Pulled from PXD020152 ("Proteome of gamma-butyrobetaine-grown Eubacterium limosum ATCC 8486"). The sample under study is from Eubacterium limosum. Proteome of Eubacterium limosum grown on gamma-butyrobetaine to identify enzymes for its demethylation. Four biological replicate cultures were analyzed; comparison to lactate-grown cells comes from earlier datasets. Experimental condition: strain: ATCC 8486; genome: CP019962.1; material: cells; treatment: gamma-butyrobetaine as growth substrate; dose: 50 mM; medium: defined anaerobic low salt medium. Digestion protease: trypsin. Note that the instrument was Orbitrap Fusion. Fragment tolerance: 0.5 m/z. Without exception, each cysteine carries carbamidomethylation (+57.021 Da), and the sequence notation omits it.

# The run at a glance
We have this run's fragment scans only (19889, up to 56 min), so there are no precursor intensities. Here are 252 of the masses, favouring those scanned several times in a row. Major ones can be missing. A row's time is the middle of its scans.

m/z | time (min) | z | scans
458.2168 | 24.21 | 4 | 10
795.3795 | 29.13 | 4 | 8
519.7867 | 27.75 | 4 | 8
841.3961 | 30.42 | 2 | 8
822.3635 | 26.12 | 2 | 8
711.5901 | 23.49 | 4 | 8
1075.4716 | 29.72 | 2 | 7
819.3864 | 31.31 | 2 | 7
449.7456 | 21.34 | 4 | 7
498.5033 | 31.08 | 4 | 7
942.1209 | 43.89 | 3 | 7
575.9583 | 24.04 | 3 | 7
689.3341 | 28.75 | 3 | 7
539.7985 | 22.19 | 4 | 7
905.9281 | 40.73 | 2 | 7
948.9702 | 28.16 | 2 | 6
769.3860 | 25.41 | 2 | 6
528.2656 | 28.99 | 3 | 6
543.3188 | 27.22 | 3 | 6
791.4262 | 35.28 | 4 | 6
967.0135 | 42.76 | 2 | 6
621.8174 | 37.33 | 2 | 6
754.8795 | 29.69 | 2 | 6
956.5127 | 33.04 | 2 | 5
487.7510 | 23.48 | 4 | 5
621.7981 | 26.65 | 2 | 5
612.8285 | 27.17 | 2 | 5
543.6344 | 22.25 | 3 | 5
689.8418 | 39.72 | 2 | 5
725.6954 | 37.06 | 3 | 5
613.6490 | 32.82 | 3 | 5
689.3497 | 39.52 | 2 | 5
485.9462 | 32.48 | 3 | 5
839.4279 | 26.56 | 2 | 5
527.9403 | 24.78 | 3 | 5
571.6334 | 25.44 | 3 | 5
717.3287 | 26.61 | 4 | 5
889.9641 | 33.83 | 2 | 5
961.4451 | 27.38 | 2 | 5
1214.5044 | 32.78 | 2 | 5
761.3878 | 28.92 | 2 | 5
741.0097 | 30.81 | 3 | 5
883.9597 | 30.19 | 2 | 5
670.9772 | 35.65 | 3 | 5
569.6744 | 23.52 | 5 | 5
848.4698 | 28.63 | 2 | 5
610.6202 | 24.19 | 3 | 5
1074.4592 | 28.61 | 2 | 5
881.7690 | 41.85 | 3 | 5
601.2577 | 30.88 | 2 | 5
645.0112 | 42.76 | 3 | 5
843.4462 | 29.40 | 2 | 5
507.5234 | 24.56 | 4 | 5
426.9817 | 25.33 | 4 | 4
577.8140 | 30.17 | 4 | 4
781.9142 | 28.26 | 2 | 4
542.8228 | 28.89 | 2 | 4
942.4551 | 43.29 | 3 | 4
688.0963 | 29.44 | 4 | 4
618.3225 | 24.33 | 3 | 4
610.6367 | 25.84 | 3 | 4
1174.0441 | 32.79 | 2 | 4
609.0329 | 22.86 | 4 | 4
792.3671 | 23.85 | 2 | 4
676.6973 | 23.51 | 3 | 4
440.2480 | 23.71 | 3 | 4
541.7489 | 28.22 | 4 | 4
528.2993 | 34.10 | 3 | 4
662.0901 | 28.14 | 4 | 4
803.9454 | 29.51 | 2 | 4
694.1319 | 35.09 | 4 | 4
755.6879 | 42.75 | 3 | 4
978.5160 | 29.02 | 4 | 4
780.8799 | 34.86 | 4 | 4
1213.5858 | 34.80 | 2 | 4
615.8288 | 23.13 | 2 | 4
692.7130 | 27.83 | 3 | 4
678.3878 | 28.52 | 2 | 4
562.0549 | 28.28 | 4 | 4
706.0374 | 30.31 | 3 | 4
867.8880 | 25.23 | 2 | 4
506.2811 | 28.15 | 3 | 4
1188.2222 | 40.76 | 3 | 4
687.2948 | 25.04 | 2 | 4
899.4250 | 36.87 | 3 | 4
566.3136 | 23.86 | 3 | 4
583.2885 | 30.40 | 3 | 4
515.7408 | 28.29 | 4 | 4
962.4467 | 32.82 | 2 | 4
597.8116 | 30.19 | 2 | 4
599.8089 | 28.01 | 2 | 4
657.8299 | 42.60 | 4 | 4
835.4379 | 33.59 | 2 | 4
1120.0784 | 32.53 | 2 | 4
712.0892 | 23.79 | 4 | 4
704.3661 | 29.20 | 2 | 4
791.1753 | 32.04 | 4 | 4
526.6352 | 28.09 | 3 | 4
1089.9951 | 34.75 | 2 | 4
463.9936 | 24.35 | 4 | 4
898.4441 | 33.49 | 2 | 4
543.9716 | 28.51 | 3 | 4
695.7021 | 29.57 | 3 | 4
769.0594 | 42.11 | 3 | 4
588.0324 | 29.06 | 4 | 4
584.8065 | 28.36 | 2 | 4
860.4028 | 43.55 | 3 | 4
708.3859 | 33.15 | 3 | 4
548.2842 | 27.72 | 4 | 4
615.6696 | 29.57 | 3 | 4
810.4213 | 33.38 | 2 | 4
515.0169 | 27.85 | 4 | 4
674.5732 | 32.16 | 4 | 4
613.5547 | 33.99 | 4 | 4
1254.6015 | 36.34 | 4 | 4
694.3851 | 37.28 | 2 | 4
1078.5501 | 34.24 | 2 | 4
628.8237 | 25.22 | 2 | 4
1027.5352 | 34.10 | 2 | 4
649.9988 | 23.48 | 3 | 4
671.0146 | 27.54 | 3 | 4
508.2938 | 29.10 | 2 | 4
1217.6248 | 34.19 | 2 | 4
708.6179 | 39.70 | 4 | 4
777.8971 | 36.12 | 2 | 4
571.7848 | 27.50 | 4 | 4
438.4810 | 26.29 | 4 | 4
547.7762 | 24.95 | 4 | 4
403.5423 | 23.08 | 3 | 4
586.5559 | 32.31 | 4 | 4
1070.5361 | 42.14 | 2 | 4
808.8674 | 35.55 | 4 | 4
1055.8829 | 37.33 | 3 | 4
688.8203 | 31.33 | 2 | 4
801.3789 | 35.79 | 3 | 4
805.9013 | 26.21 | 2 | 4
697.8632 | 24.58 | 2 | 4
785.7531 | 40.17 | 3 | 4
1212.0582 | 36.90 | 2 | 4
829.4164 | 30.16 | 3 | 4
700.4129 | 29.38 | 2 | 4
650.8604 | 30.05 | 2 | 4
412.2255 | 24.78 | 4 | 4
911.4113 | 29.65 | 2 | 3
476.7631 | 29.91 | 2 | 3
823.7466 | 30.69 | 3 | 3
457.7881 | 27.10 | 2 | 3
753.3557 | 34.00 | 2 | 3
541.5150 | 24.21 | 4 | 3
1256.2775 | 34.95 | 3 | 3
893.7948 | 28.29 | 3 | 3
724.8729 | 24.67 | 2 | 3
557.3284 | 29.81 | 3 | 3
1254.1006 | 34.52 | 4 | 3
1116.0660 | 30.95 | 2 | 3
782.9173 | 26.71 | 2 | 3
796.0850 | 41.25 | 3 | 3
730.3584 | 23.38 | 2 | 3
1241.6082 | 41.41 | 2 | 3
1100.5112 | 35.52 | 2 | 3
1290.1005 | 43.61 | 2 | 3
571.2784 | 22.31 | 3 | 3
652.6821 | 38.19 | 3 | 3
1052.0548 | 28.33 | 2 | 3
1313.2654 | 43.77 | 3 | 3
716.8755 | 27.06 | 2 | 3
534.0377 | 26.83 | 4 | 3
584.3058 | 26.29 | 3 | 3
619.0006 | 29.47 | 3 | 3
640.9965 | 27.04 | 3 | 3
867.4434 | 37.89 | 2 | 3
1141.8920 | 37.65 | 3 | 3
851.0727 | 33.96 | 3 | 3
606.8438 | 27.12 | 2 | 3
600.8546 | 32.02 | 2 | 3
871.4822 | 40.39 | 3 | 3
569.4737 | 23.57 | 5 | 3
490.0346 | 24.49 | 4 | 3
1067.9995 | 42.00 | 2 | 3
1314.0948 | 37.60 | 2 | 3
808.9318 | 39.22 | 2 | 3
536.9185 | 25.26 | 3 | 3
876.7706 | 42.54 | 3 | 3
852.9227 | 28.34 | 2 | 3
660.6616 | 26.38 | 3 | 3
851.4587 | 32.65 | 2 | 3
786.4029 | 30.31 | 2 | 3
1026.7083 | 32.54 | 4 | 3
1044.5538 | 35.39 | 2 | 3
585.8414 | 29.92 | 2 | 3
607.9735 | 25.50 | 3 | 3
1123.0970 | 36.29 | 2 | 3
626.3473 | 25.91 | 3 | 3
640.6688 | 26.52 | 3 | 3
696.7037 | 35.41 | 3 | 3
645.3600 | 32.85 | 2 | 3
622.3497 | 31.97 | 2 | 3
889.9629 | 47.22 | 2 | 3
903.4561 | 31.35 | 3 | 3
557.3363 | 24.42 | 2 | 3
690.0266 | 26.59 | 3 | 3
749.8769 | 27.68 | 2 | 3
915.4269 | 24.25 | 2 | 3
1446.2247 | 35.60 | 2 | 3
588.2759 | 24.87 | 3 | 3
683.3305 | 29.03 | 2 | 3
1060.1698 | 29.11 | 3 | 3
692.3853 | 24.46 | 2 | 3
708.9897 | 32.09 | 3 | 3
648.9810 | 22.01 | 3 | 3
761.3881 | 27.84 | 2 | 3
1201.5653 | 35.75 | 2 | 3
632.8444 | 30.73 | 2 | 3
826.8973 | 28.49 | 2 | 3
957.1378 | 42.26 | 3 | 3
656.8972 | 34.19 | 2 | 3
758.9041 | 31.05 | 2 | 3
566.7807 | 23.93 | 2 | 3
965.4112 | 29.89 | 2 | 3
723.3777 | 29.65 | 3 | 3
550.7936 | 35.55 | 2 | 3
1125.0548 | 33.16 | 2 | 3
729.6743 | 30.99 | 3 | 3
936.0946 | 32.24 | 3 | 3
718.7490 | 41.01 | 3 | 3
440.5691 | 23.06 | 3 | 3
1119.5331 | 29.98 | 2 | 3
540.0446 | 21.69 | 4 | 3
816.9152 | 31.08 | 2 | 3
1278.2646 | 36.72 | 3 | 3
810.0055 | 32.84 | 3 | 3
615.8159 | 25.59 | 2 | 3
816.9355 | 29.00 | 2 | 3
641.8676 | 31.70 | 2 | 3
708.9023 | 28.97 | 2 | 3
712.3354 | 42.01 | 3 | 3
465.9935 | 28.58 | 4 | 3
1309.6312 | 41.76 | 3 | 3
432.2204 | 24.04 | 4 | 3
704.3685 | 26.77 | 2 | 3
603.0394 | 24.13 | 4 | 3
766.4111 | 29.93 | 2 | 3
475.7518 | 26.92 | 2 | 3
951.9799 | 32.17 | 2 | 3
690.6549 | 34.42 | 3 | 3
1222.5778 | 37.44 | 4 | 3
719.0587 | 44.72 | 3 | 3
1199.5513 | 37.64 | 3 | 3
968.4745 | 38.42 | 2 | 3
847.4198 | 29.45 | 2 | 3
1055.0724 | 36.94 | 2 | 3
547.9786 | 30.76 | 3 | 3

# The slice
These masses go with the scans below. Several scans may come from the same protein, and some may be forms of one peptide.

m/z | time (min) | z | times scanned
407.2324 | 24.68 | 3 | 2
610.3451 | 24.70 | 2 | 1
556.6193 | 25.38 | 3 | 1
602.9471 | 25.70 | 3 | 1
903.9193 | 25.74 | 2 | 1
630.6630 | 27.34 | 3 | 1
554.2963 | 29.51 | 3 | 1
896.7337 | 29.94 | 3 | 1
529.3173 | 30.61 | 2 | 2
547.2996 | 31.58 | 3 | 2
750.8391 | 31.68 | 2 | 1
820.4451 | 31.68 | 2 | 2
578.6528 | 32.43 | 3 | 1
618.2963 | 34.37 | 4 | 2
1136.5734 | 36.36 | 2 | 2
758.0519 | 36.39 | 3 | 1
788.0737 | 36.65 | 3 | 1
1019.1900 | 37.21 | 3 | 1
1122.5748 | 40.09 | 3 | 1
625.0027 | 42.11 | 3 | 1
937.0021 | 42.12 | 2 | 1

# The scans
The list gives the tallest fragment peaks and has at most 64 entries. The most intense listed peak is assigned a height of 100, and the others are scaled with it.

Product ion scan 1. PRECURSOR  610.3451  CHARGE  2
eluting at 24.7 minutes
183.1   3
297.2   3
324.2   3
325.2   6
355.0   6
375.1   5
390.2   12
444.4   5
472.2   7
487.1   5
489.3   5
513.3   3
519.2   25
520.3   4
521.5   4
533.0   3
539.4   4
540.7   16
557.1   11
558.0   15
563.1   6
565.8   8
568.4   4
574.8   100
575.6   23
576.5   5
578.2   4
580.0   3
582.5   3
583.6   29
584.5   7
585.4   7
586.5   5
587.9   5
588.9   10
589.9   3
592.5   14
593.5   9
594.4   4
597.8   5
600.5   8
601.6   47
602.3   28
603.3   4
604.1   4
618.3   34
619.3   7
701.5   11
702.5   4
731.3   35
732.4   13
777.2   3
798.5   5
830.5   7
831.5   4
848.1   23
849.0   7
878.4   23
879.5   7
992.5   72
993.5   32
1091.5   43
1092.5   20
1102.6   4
Best candidate: KVNFLVENTR, 99%
Explained peaks:
mz,ion
992.5,y8
601.6,prec-H2O++
1091.5,y9
731.3,y6
618.3,y5
993.5,y8 13C
602.3,b5
519.2,y4
878.4,y7
1092.5,y9 13C
732.4,y6 13C
390.2,y3
701.5,b6
585.4,b5-NH3
879.5,y7 13C
830.5,b7
619.3,y5 13C
472.2,b4-NH3
325.2,b3-NH3
489.3,b4
702.5,b6 13C
831.5,b7 13C
603.3,b5 13C
520.3,y4 13C
324.2,b3-H2O

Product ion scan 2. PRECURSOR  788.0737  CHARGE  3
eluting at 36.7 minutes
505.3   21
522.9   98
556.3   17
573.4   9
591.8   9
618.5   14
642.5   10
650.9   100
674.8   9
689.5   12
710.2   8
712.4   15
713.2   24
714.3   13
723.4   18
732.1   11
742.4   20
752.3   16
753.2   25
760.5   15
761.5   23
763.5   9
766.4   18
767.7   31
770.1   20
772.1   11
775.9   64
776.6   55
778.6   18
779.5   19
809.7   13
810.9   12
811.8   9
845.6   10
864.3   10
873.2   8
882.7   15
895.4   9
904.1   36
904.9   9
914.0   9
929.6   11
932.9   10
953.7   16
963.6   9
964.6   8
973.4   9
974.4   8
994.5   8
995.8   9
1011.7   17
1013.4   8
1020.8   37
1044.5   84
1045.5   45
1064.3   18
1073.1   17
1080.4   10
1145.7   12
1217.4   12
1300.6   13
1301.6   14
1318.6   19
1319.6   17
Best candidate: LTLEVWTDGTTTPEEALSLSAK, 90%
Explained peaks:
mz,ion
650.9,b12-H2O++
522.9,y10++
1044.5,y10
1045.5,y10 13C
1020.8,b19-H2O++
904.1,y17++
505.3,y5
742.4,b6
1318.6,b12
556.3,b5
1073.1,b20++
1319.6,b12 13C
953.7,y18++
760.5,y15++
618.5,y6
1300.6,b12-H2O
689.5,y7
929.6,b17++
674.8,y13++
573.4,y11++
973.4,b18++

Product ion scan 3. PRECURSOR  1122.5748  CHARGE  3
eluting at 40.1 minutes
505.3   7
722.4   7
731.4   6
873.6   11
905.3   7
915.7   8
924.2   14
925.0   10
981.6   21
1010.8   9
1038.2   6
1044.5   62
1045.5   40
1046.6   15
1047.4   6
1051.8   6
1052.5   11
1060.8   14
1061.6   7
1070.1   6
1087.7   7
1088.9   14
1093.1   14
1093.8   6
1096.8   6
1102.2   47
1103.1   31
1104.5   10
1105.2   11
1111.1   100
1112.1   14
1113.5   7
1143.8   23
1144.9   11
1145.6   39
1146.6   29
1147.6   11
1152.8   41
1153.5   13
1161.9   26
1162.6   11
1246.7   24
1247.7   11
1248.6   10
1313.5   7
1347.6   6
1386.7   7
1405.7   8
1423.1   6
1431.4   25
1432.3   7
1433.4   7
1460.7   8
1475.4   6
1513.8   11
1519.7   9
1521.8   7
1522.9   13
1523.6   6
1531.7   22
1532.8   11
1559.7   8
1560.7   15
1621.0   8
Against scan 2, this peptide measures about 1003.50 Da heavier. Recurring here: that scan's y5 and y10. Moved by the same mass, divided by the ion's charge: that scan's b5 to 1559.7 (b14 here), b17++ to 1431.4 (b26++ here).
Best candidate: VGQITDFDKLTLEVWTDGTTTPEEALSLSAK, 90%
Explained peaks:
mz,ion
1111.1,b20++
1044.5,y10
1102.2,b20-H2O++
1152.8,b21-H2O++
1045.5,y10 13C
1145.6,y11
1146.6,y11 13C
1161.9,b21++
1431.4,b26++
1246.7,y12
1531.7,b28++ or a14
981.6,b17++
924.2,b16++
1060.8,b19++
1247.7,y12 13C
873.6,b15++
1519.7,y15
1621.0,y16
1460.7,b13
1559.7,b14
1386.7,y14-H2O
1313.5,b12-H2O
505.3,y5
1347.6,y13

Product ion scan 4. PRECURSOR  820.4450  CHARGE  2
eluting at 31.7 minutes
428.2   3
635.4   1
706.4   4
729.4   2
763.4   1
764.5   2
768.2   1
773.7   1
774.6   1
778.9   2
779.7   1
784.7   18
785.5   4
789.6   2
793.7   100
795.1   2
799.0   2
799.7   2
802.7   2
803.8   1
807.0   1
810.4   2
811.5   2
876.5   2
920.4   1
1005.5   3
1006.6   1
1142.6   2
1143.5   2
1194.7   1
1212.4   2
Best candidate: IDGVLHEFSTIPGVR, 90%
Explained peaks:
mz,ion
706.4,y13++
428.2,y4
1005.5,y9
811.5,prec-H2O++
1142.6,y10
876.5,y8
1143.5,y10 13C
1006.6,y9 13C

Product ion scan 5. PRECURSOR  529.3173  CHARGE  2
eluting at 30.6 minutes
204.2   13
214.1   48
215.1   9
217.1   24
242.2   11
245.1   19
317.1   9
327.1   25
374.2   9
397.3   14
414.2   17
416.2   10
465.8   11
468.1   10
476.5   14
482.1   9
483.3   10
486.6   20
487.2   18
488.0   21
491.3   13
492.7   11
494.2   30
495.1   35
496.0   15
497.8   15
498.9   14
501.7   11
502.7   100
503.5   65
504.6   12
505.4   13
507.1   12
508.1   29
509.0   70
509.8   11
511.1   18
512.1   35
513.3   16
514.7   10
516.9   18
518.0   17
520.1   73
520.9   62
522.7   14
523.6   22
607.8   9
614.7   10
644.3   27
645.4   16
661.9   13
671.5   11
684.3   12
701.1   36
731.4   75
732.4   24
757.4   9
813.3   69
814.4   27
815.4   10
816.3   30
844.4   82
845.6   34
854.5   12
Best candidate: VNLSLDVIGK, 99%
Explained peaks:
mz,ion
844.4,y8
731.4,y7
520.1,prec-H2O++
214.1,b2
845.6,y8 13C
644.3,y6
327.1,b3
732.4,y7 13C
414.2,b4
204.2,y2
854.5,b8
416.2,y4
317.1,y3

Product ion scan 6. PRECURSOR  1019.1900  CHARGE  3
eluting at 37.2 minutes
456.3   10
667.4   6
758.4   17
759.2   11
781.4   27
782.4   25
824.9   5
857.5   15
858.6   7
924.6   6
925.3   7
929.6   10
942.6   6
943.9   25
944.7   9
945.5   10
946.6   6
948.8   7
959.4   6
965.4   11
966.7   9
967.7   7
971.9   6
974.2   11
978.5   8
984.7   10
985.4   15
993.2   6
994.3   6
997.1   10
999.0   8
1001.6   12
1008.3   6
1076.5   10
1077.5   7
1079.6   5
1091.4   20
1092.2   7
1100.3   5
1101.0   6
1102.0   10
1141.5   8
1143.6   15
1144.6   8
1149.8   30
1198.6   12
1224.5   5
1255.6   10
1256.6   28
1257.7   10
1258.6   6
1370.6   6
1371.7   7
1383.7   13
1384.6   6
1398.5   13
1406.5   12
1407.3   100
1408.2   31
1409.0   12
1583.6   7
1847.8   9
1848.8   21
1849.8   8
Best candidate: VLPVTLDDMTLNASLDNGETVVGESQIPK, 90%
Explained peaks:
mz,ion
1149.8,b22++
758.4,y7
857.5,y8
1383.7,b13
1198.6,b11
929.6,y18++
1102.0,y21++
984.7,b9
858.6,y8 13C
1384.6,b13 13C
1100.3,b21++

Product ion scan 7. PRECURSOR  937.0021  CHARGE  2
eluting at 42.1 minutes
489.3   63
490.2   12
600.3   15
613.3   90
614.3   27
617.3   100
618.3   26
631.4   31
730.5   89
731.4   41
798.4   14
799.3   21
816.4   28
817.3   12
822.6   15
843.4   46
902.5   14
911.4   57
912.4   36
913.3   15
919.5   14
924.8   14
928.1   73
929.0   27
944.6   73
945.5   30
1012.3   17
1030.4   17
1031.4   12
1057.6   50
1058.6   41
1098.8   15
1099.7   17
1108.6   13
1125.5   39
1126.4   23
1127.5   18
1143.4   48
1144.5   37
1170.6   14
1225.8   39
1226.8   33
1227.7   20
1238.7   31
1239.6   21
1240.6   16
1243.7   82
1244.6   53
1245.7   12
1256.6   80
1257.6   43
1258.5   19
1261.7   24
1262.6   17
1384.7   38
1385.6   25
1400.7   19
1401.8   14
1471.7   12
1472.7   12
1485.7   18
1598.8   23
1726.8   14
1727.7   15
Best candidate: DNATADDIITLIQTIQK, 99%
Explained peaks:
mz,ion
617.3,y5
730.5,y6
1256.6,b12
944.6,y8
928.1,prec-H2O++
489.3,y4
911.4,b9-H2O
1057.6,y9
1143.4,b11
843.4,y7
1257.6,b12 13C
1058.6,y9 13C
731.4,y6 13C
1384.7,b13
1144.5,b11 13C
912.4,b9-H2O 13C
945.5,y8 13C
816.4,b8
618.3,y5 13C
1385.6,b13 13C
1598.8,b15
799.3,b8-NH3
1400.7,y12
1485.7,b14
1030.4,b10
1012.3,b10-H2O
600.3,y5-NH3
822.6,y15++
1727.7,b16 13C
1170.6,y10
1726.8,b16
798.4,b8-H2O
1401.8,y12 13C
490.2,y4 13C
1471.7,y13
817.3,b8 13C
1031.4,b10 13C
1472.7,y13 13C

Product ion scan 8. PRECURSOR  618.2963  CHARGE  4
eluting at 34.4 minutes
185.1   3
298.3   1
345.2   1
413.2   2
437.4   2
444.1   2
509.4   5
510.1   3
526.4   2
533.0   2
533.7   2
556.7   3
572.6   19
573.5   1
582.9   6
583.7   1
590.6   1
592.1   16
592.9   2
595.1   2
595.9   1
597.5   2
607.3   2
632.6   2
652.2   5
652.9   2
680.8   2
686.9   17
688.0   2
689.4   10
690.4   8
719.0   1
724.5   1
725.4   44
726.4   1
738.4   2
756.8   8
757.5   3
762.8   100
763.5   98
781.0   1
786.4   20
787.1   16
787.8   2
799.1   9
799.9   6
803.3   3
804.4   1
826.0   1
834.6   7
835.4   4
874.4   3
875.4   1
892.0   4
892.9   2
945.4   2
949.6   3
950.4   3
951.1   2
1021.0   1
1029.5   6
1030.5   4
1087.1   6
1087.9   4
Best candidate: IAIDCDDAAFDFKDAIYEHLK, 99%
Explained peaks:
mz,ion
762.8,y19+++
763.5,y12++
725.4,y18+++
786.4,y20+++
686.9,y17+++
689.4,y5
799.1,y13++
834.6,y14++
1087.1,y18++
1029.5,y17++
949.6,y16++
803.3,b7
874.4,b8
185.1,b2
556.7,y14+++
632.6,y10++
804.4,b7 13C
875.4,b8 13C

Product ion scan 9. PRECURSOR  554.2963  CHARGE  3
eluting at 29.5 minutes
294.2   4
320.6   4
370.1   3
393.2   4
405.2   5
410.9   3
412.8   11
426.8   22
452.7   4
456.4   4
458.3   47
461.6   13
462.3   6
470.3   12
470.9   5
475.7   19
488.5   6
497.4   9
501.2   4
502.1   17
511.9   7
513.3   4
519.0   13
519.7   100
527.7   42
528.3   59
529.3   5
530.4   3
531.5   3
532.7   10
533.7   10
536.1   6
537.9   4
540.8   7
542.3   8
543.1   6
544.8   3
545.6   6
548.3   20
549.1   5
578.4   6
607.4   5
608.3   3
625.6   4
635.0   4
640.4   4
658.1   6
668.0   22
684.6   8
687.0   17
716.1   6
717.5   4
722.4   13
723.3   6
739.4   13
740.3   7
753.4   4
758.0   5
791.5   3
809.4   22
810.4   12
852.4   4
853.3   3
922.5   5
Best candidate: MVNHSVALSDTLVFK, 99%
Explained peaks:
mz,ion
527.7,b10++
426.8,b8++
809.4,y7
548.3,prec-H2O+++
722.4,y6
519.0,b10-H2O++
739.4,b7
810.4,y7 13C
470.3,b9++
497.4,y9++
740.3,b7 13C
723.3,y6 13C
922.5,y8
607.4,y5
294.2,y2
852.4,b8
393.2,y3

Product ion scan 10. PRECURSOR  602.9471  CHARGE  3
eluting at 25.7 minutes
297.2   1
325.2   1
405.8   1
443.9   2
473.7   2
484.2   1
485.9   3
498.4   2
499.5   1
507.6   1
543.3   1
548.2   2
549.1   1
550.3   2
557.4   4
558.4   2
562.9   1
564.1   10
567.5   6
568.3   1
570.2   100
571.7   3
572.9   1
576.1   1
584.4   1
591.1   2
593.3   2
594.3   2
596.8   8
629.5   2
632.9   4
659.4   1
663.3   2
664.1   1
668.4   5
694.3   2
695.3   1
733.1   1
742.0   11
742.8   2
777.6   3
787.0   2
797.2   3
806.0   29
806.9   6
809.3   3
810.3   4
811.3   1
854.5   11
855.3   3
Best candidate: VPGAFAGTCHDTFAAER, 99%
Explained peaks:
mz,ion
570.2,y16+++
806.0,y15++
854.5,y16++
742.0,y13++
564.1,y16-H2O+++
668.4,y12++
557.4,b11++
632.9,y11++
777.6,y14++
809.3,y7
694.3,y6
695.3,y6 13C

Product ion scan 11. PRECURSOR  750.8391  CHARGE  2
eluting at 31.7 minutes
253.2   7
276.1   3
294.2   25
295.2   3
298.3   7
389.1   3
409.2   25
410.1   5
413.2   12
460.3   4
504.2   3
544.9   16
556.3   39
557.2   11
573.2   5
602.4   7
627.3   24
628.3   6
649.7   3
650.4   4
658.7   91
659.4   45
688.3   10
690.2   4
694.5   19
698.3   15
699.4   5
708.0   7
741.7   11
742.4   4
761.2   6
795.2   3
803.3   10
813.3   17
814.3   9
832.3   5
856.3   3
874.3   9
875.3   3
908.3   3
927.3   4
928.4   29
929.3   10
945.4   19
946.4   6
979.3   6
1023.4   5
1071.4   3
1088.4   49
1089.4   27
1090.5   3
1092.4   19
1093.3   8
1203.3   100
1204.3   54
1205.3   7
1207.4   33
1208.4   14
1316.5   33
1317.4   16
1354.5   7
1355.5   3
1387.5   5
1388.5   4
Against scan 8, this peptide measures about 969.49 Da lighter. Recurring here: scan 8's b7 and b8. Moved by the same mass, divided by the ion's charge: that scan's y17++ to 544.9 (y9++ here), y18++ to 602.4 (y10++ here).
Best candidate: IAIDCDDAAFDFK, 99%
Explained peaks:
mz,ion
1203.3,y10
658.7,y11++
1204.3,y10 13C
1088.4,y9
556.3,y4
1207.4,b11
1316.5,y11
928.4,y8
1089.4,y9 13C
294.2,y2
409.2,y3
627.3,y5
945.4,b9
694.5,y12++
1092.4,b10
813.3,y7
1317.4,y11 13C
544.9,y9++
698.3,y6
1208.4,b11 13C
413.2,b4
741.7,prec-H2O++
557.2,y4 13C
929.3,y8 13C
688.3,b6
803.3,b7
814.3,y7 13C
874.3,b8
1093.3,b10 13C
602.4,y10++
298.3,b3
1354.5,b12
628.3,y5 13C
946.4,b9 13C
699.4,y6 13C
573.2,b5
1387.5,y12
410.1,y3 13C
927.3,b9-H2O
1388.5,y12 13C
1355.5,b12 13C
649.7,y11-H2O++
276.1,y2-H2O
875.3,b8 13C
856.3,b8-H2O
1071.4,y9-NH3

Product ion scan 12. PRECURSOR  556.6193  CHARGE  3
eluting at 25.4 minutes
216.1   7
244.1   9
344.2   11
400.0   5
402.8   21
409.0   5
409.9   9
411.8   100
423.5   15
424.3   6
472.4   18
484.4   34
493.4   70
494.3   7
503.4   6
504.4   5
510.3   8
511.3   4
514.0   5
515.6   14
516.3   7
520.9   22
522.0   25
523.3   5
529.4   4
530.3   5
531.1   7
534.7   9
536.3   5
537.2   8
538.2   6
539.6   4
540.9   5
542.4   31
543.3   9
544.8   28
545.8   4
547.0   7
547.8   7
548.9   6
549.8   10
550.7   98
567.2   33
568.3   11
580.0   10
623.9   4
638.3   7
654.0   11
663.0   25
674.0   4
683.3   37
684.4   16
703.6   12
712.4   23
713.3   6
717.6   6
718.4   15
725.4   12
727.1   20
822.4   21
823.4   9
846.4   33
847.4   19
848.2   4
Best candidate: SKQPLEYPSAGSTFR, 99%
Explained peaks:
mz,ion
411.8,y8++
550.7,prec-H2O+++
493.4,y9++
683.3,b6
484.4,y9-H2O++
846.4,b7
567.2,y5
542.4,b10-H2O++
663.0,y12++
822.4,y8
402.8,y8-H2O++
727.1,y13++
847.4,b7 13C
472.4,b8++
684.4,b6 13C
725.4,y7
568.3,y5 13C
344.2,b3
580.0,b11++
823.4,y8 13C
510.3,y4
638.3,y6
216.1,b2
536.3,b5-H2O
674.0,b13++

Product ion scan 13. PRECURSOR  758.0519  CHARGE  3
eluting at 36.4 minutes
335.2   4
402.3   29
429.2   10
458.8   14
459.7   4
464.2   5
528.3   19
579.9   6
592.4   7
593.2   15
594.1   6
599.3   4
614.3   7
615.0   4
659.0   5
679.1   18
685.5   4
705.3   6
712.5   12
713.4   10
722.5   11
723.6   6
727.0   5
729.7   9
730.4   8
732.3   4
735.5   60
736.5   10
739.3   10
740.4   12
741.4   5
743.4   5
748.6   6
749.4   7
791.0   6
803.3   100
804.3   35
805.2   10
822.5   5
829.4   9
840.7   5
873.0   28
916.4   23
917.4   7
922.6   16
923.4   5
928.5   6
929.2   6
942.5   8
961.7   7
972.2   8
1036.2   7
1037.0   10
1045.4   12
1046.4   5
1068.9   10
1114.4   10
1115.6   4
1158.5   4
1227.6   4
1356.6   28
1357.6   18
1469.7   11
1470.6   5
Best candidate: SIEVVTEGGEILELPIEECR, 99%
Explained peaks:
mz,ion
803.3,y6
735.5,b14++
804.3,y6 13C
402.3,y6++
873.0,y15++
1356.6,b13
916.4,y7
528.3,b5
1357.6,b13 13C
679.1,b13++
922.6,y16++
593.2,y4
458.8,y7++
1045.4,y8
740.4,b7-H2O
1469.7,b14
1037.0,y18++
1114.4,b11
429.2,b4
729.7,y12++
730.4,a7
972.2,y17++
917.4,y7 13C
614.3,b12++
594.1,y4 13C
579.9,y9++
1470.6,b14 13C
822.5,y14++
1046.4,y8 13C
464.2,y3
741.4,b7-H2O 13C
1227.6,b12
335.2,y2
1115.6,b11 13C
1158.5,y9

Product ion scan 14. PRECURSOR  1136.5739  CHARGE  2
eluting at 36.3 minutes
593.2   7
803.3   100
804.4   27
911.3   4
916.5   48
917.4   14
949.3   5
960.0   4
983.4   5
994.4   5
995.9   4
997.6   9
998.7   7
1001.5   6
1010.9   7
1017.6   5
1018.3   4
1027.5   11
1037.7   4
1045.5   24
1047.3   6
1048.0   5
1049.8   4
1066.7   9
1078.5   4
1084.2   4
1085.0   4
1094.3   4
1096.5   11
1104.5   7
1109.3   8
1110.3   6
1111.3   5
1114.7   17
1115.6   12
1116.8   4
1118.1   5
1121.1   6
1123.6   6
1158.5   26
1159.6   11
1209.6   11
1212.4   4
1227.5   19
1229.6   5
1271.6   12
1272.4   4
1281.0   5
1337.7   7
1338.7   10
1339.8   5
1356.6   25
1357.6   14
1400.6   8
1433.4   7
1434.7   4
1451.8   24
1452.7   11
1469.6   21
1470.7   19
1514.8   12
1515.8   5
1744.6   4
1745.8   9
Same neutral mass as scan 13, at another charge and at about the same time. Recurring here: scan 13's b12, b13, b14, y4, y6, y7, y8 and y9.
Best candidate: SIEVVTEGGEILELPIEECR, 90%
Explained peaks:
mz,ion
803.3,y6
916.5,y7
804.4,y6 13C
1158.5,y9
1356.6,b13
1451.8,b14-H2O
1045.5,y8
1469.6,b14
1470.7,b14 13C
1227.5,b12
1114.7,b11
917.4,y7 13C
1357.6,b13 13C
1115.6,b11 13C
1271.6,y10
1514.8,y13
1209.6,b12-H2O
1096.5,b11-H2O
1452.7,b14-H2O 13C
1027.5,y8-H2O or y18-H2O++
1159.6,y9 13C
1338.7,b13-H2O
1400.6,y11
593.2,y4
1001.5,b10
1339.8,b13-H2O 13C
1515.8,y13 13C
983.4,b10-H2O
1272.4,y10 13C

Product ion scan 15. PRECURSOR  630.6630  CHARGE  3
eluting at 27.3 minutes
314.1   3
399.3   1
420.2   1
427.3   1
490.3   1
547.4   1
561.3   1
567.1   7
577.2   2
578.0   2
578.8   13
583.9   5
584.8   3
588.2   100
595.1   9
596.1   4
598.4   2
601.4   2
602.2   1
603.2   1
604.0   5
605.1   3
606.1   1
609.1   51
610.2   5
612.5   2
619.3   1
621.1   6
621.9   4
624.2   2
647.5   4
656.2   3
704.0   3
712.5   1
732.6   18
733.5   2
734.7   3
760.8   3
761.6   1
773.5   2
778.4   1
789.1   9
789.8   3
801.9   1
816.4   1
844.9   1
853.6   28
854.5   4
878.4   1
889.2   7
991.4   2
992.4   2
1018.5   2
Best candidate: LAEIGLSLSQEDEKTKE, 99%
Explained peaks:
mz,ion
853.6,y15++
732.6,y13++
789.1,y14++
595.1,y10-H2O++ or y10-NH3++
889.2,y16++
604.0,y10++
647.5,y11++
704.0,y12++
314.1,b3

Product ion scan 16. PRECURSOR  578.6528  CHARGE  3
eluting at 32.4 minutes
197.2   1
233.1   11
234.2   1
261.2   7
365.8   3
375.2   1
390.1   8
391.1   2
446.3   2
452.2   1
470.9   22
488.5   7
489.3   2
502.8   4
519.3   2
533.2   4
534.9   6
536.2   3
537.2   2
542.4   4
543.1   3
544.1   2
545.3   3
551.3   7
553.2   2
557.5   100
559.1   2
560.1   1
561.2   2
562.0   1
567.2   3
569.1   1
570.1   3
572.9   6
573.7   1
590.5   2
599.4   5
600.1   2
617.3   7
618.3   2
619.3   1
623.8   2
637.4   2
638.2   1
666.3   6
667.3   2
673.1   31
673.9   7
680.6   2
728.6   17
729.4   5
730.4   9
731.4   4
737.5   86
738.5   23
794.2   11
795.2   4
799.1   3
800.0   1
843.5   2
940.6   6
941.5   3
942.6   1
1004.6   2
Best candidate: M[Oxidation]IEFEKPIIEIVEK, 99%
Explained peaks:
mz,ion
737.5,y12++
673.1,y11++
470.9,y8++
728.6,y12-H2O++
794.2,y13++ or b6
233.1,a2
730.4,y6
390.1,b3
261.2,b2
617.3,y5
488.5,y4
940.6,y8
666.3,b5
534.9,y9++
731.4,y6 13C
502.8,b8++
365.8,y6++
941.5,y8 13C
680.6,b11++
843.5,y7
618.3,y5 13C
623.8,b10++
667.3,b5 13C
391.1,b3 13C
489.3,y4 13C

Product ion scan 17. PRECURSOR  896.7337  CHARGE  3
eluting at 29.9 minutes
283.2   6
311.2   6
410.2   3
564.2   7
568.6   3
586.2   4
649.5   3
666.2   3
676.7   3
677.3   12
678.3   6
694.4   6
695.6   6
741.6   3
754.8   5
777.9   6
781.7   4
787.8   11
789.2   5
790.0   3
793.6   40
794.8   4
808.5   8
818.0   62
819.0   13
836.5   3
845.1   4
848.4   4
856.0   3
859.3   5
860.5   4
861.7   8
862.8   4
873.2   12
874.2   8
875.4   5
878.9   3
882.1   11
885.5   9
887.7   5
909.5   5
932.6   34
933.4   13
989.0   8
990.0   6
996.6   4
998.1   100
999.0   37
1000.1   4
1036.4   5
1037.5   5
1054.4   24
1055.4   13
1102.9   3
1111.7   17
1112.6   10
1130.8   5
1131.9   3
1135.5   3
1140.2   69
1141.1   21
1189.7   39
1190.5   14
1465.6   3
Best candidate: FYVGNIMTQPGETDGYTQCDHVR, 90%
Explained peaks:
mz,ion
998.1,y17++
1140.2,y20++
818.0,y14++
793.6,y21+++
1189.7,y21++
932.6,y16++
1054.4,b9 or y18++
1111.7,y19++
873.2,y15-H2O++ or y15-NH3++
677.3,b6-NH3
787.8,y21-NH3+++ or y21-H2O+++
882.1,y15++
564.2,b5-NH3
678.3,b6-NH3 13C
694.4,b6
311.2,b2
283.2,a2
909.5,b8-NH3
1037.5,b9-NH3
410.2,b3
1135.5,y9

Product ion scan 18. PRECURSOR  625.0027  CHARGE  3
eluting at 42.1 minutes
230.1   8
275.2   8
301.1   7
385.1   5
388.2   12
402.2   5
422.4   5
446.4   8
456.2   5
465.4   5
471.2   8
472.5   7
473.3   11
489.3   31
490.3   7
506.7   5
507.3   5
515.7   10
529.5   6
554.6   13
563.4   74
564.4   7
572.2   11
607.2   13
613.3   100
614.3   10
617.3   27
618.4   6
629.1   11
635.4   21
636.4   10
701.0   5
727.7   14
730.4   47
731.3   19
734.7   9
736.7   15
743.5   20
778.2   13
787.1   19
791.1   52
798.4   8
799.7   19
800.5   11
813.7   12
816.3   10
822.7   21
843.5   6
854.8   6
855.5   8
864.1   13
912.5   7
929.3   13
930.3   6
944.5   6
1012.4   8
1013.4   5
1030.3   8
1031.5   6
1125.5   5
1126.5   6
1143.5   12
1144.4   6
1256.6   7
The same neutral mass as scan 7, at another charge and at about the same time. Shared peaks include scan 7's b11, b12, y4, y5, y6, y7, y8 and y15++.
Best candidate: DNATADDIITLIQTIQK, 99%
Explained peaks:
mz,ion
563.4,b11-H2O++
791.1,b15-H2O++
730.4,y6
489.3,y4
617.3,y5
822.7,y15++
743.5,b14++
799.7,b15++
787.1,y14++
731.3,y6 13C
736.7,y13++
929.3,b9
864.1,b16++
388.2,y3
813.7,y15-H2O++
1143.5,b11
572.2,b11++
629.1,b12++
816.3,b8
515.7,b10++
230.1,b2
1030.3,b10
1012.4,b10-H2O
275.2,y2
471.2,y4-H2O
301.1,b3
1256.6,b12
490.3,y4 13C
1144.4,b11 13C
944.5,y8
843.5,y7
930.3,b9 13C
618.4,y5 13C
529.5,y9++
1126.5,b11-NH3
1031.5,b10 13C
1125.5,b11-H2O
701.0,y12++
422.4,y7++
506.7,b10-H2O++
402.2,b4
385.1,b4-NH3

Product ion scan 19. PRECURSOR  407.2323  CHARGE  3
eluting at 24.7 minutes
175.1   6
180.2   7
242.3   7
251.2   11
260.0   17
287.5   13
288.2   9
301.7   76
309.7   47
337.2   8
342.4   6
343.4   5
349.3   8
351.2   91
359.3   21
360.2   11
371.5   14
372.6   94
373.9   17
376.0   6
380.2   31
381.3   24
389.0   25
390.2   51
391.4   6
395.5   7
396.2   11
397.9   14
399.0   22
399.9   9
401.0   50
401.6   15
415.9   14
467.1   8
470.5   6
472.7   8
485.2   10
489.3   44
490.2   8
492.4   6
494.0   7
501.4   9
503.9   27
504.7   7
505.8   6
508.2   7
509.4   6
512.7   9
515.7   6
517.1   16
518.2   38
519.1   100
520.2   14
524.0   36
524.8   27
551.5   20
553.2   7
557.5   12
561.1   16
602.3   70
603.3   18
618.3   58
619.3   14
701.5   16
Same neutral mass as scan 1, in a different charge state and at about the same time. The peaks in common include scan 1's b4, b5, b6, y3, y4 and y5.
Best candidate: KVNFLVENTR, 99%
Explained peaks:
mz,ion
519.1,y4
351.2,b6++
301.7,b5++
602.3,b5
618.3,y5
390.2,y3
309.7,y5++
489.3,b4
603.3,b5 13C
701.5,b6
415.9,b7++
619.3,y5 13C
520.2,y4 13C
472.7,b8++
490.2,b4 13C
175.1,y1

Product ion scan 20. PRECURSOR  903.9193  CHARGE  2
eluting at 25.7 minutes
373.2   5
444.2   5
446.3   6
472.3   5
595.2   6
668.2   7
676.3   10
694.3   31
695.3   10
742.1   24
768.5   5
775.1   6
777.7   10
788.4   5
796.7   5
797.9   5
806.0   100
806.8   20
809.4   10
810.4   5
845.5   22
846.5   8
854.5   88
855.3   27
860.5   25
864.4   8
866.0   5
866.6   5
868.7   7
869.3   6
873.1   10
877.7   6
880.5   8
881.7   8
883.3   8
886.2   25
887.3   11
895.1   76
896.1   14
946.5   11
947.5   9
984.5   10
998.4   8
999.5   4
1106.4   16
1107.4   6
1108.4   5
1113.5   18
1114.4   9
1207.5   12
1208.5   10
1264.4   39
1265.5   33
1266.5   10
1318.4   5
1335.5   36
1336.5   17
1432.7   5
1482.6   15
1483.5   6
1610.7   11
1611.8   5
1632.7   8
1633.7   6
Same neutral mass as scan 10, in a different charge state and at about the same time. The peaks in common include that scan's y6, y7, y12++, y13++, y15++ and y16++.
Best candidate: VPGAFAGTCHDTFAAER, 99%
Explained peaks:
mz,ion
806.0,y15++
854.5,y16++
895.1,prec-H2O++
1264.4,y11
1335.5,y12
1265.5,y11 13C
694.3,y6
742.1,y13++
845.5,y16-H2O++
1113.5,b11
1336.5,y12 13C
1106.4,y9
1482.6,y13
1207.5,y10
946.5,y8
1610.7,y15
809.4,y7
676.3,y6-H2O
695.3,y6 13C
1208.5,y10 13C
1114.4,b11 13C
947.5,y8 13C
998.4,b10
1632.7,b16
668.2,y12++
1107.4,y9 13C
446.3,y4
595.2,y10-H2O++
1483.5,y13 13C
1633.7,b16 13C
444.2,a5
810.4,y7 13C
1432.7,b14
1611.8,y15 13C
472.3,b5
768.5,y14-H2O++
999.5,b10 13C

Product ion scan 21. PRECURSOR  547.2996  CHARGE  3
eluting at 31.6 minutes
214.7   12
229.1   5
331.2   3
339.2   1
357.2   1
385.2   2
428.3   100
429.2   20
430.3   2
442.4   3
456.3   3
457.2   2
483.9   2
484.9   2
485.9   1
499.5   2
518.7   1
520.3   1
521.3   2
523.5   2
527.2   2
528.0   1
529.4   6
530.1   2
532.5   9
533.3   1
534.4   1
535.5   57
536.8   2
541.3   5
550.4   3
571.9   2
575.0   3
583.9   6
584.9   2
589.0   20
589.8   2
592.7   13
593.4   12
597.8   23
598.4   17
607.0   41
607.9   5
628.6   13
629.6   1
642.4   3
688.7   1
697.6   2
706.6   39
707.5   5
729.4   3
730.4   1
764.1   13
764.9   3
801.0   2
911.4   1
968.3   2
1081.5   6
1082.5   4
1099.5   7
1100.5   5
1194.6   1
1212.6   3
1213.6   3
Best candidate: IDGVLHEFSTIPGVR, 99%
Explained peaks:
mz,ion
428.3,y4
607.0,b11++
706.6,y13++
597.8,b11-H2O++
429.2,y4 13C
764.1,y14++
628.6,y11++
214.7,y4++
1099.5,b10
1081.5,b10-H2O
229.1,b2
1100.5,b10 13C
1082.5,b10-H2O 13C
642.4,y6
331.2,y3
456.3,b8++
729.4,y7
550.4,b10++
1212.6,b11
571.9,y10++
385.2,b4
730.4,y7 13C
911.4,b8

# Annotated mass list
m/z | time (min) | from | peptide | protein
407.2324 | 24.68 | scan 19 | KVNFLVENTR | rpoA
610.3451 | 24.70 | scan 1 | KVNFLVENTR | rpoA
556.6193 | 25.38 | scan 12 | SKQPLEYPSAGSTFR | murB
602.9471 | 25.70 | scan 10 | VPGAFAGTCHDTFAAER | Ribose-5-phosphate isomerase (A0AAC9QRL3)
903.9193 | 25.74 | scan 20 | VPGAFAGTCHDTFAAER | Ribose-5-phosphate isomerase (A0AAC9QRL3)
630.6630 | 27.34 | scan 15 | LAEIGLSLSQEDEKTKE | rpoA
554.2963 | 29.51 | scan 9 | MVNHSVALSDTLVFK | ispE
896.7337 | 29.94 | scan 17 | FYVGNIMTQPGETDGYTQCDHVR | Putative gluconeogenesis factor (A0AAC9QVW4)
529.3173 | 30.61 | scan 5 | VNLSLDVIGK | ispE
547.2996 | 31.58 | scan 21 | IDGVLHEFSTIPGVR | rpoA
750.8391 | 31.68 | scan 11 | IAIDCDDAAFDFK | Ribose-5-phosphate isomerase (A0AAC9QRL3)
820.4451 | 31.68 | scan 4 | IDGVLHEFSTIPGVR | rpoA
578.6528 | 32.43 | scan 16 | M[Oxidation]IEFEKPIIEIVEK | rpoA
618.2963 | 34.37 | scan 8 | IAIDCDDAAFDFKDAIYEHLK | Ribose-5-phosphate isomerase (A0AAC9QRL3)
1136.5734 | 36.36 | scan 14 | SIEVVTEGGEILELPIEECR | murB
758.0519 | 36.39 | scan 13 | SIEVVTEGGEILELPIEECR | murB
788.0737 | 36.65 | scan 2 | LTLEVWTDGTTTPEEALSLSAK | rpoA
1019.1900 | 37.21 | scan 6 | VLPVTLDDMTLNASLDNGETVVGESQIPK | Putative gluconeogenesis factor (A0AAC9QVW4)
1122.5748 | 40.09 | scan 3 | VGQITDFDKLTLEVWTDGTTTPEEALSLSAK | rpoA
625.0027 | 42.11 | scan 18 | DNATADDIITLIQTIQK | murB
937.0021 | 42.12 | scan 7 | DNATADDIITLIQTIQK | murB

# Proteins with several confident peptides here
- Scans 1, 2, 3, 4, 15, 16, 19 and 21: 6 peptides of DNA-directed RNA polymerase subunit alpha (rpoA, A0A0U2WQZ9). These scans cover residues 1-14, 58-72, 175-215 and 303-319 of its 319 residues.
- Scans 5 and 9: 2 peptides of 4-diphosphocytidyl-2-C-methyl-D-erythritol kinase (ispE, A0AAC9QSZ5). These scans cover residues 12-21 and 31-45 of its 283 residues.
- Scans 6 and 17: 2 peptides of Putative gluconeogenesis factor (B2M23_13405, A0AAC9QVW4). These scans cover residues 138-166 and 233-255 of its 338 residues.
- Scans 7, 12, 13, 14 and 18: 3 peptides of UDP-N-acetylenolpyruvoylglucosamine reductase (murB, A0AAC9QVK2). These scans cover residues 153-172, 215-229 and 267-283 of its 302 residues.
- Scans 8, 10, 11 and 20: 3 peptides of Ribose-5-phosphate isomerase (B2M23_01950, A0AAC9QRL3). These scans cover residues 3-23 and 78-94 of its 149 residues.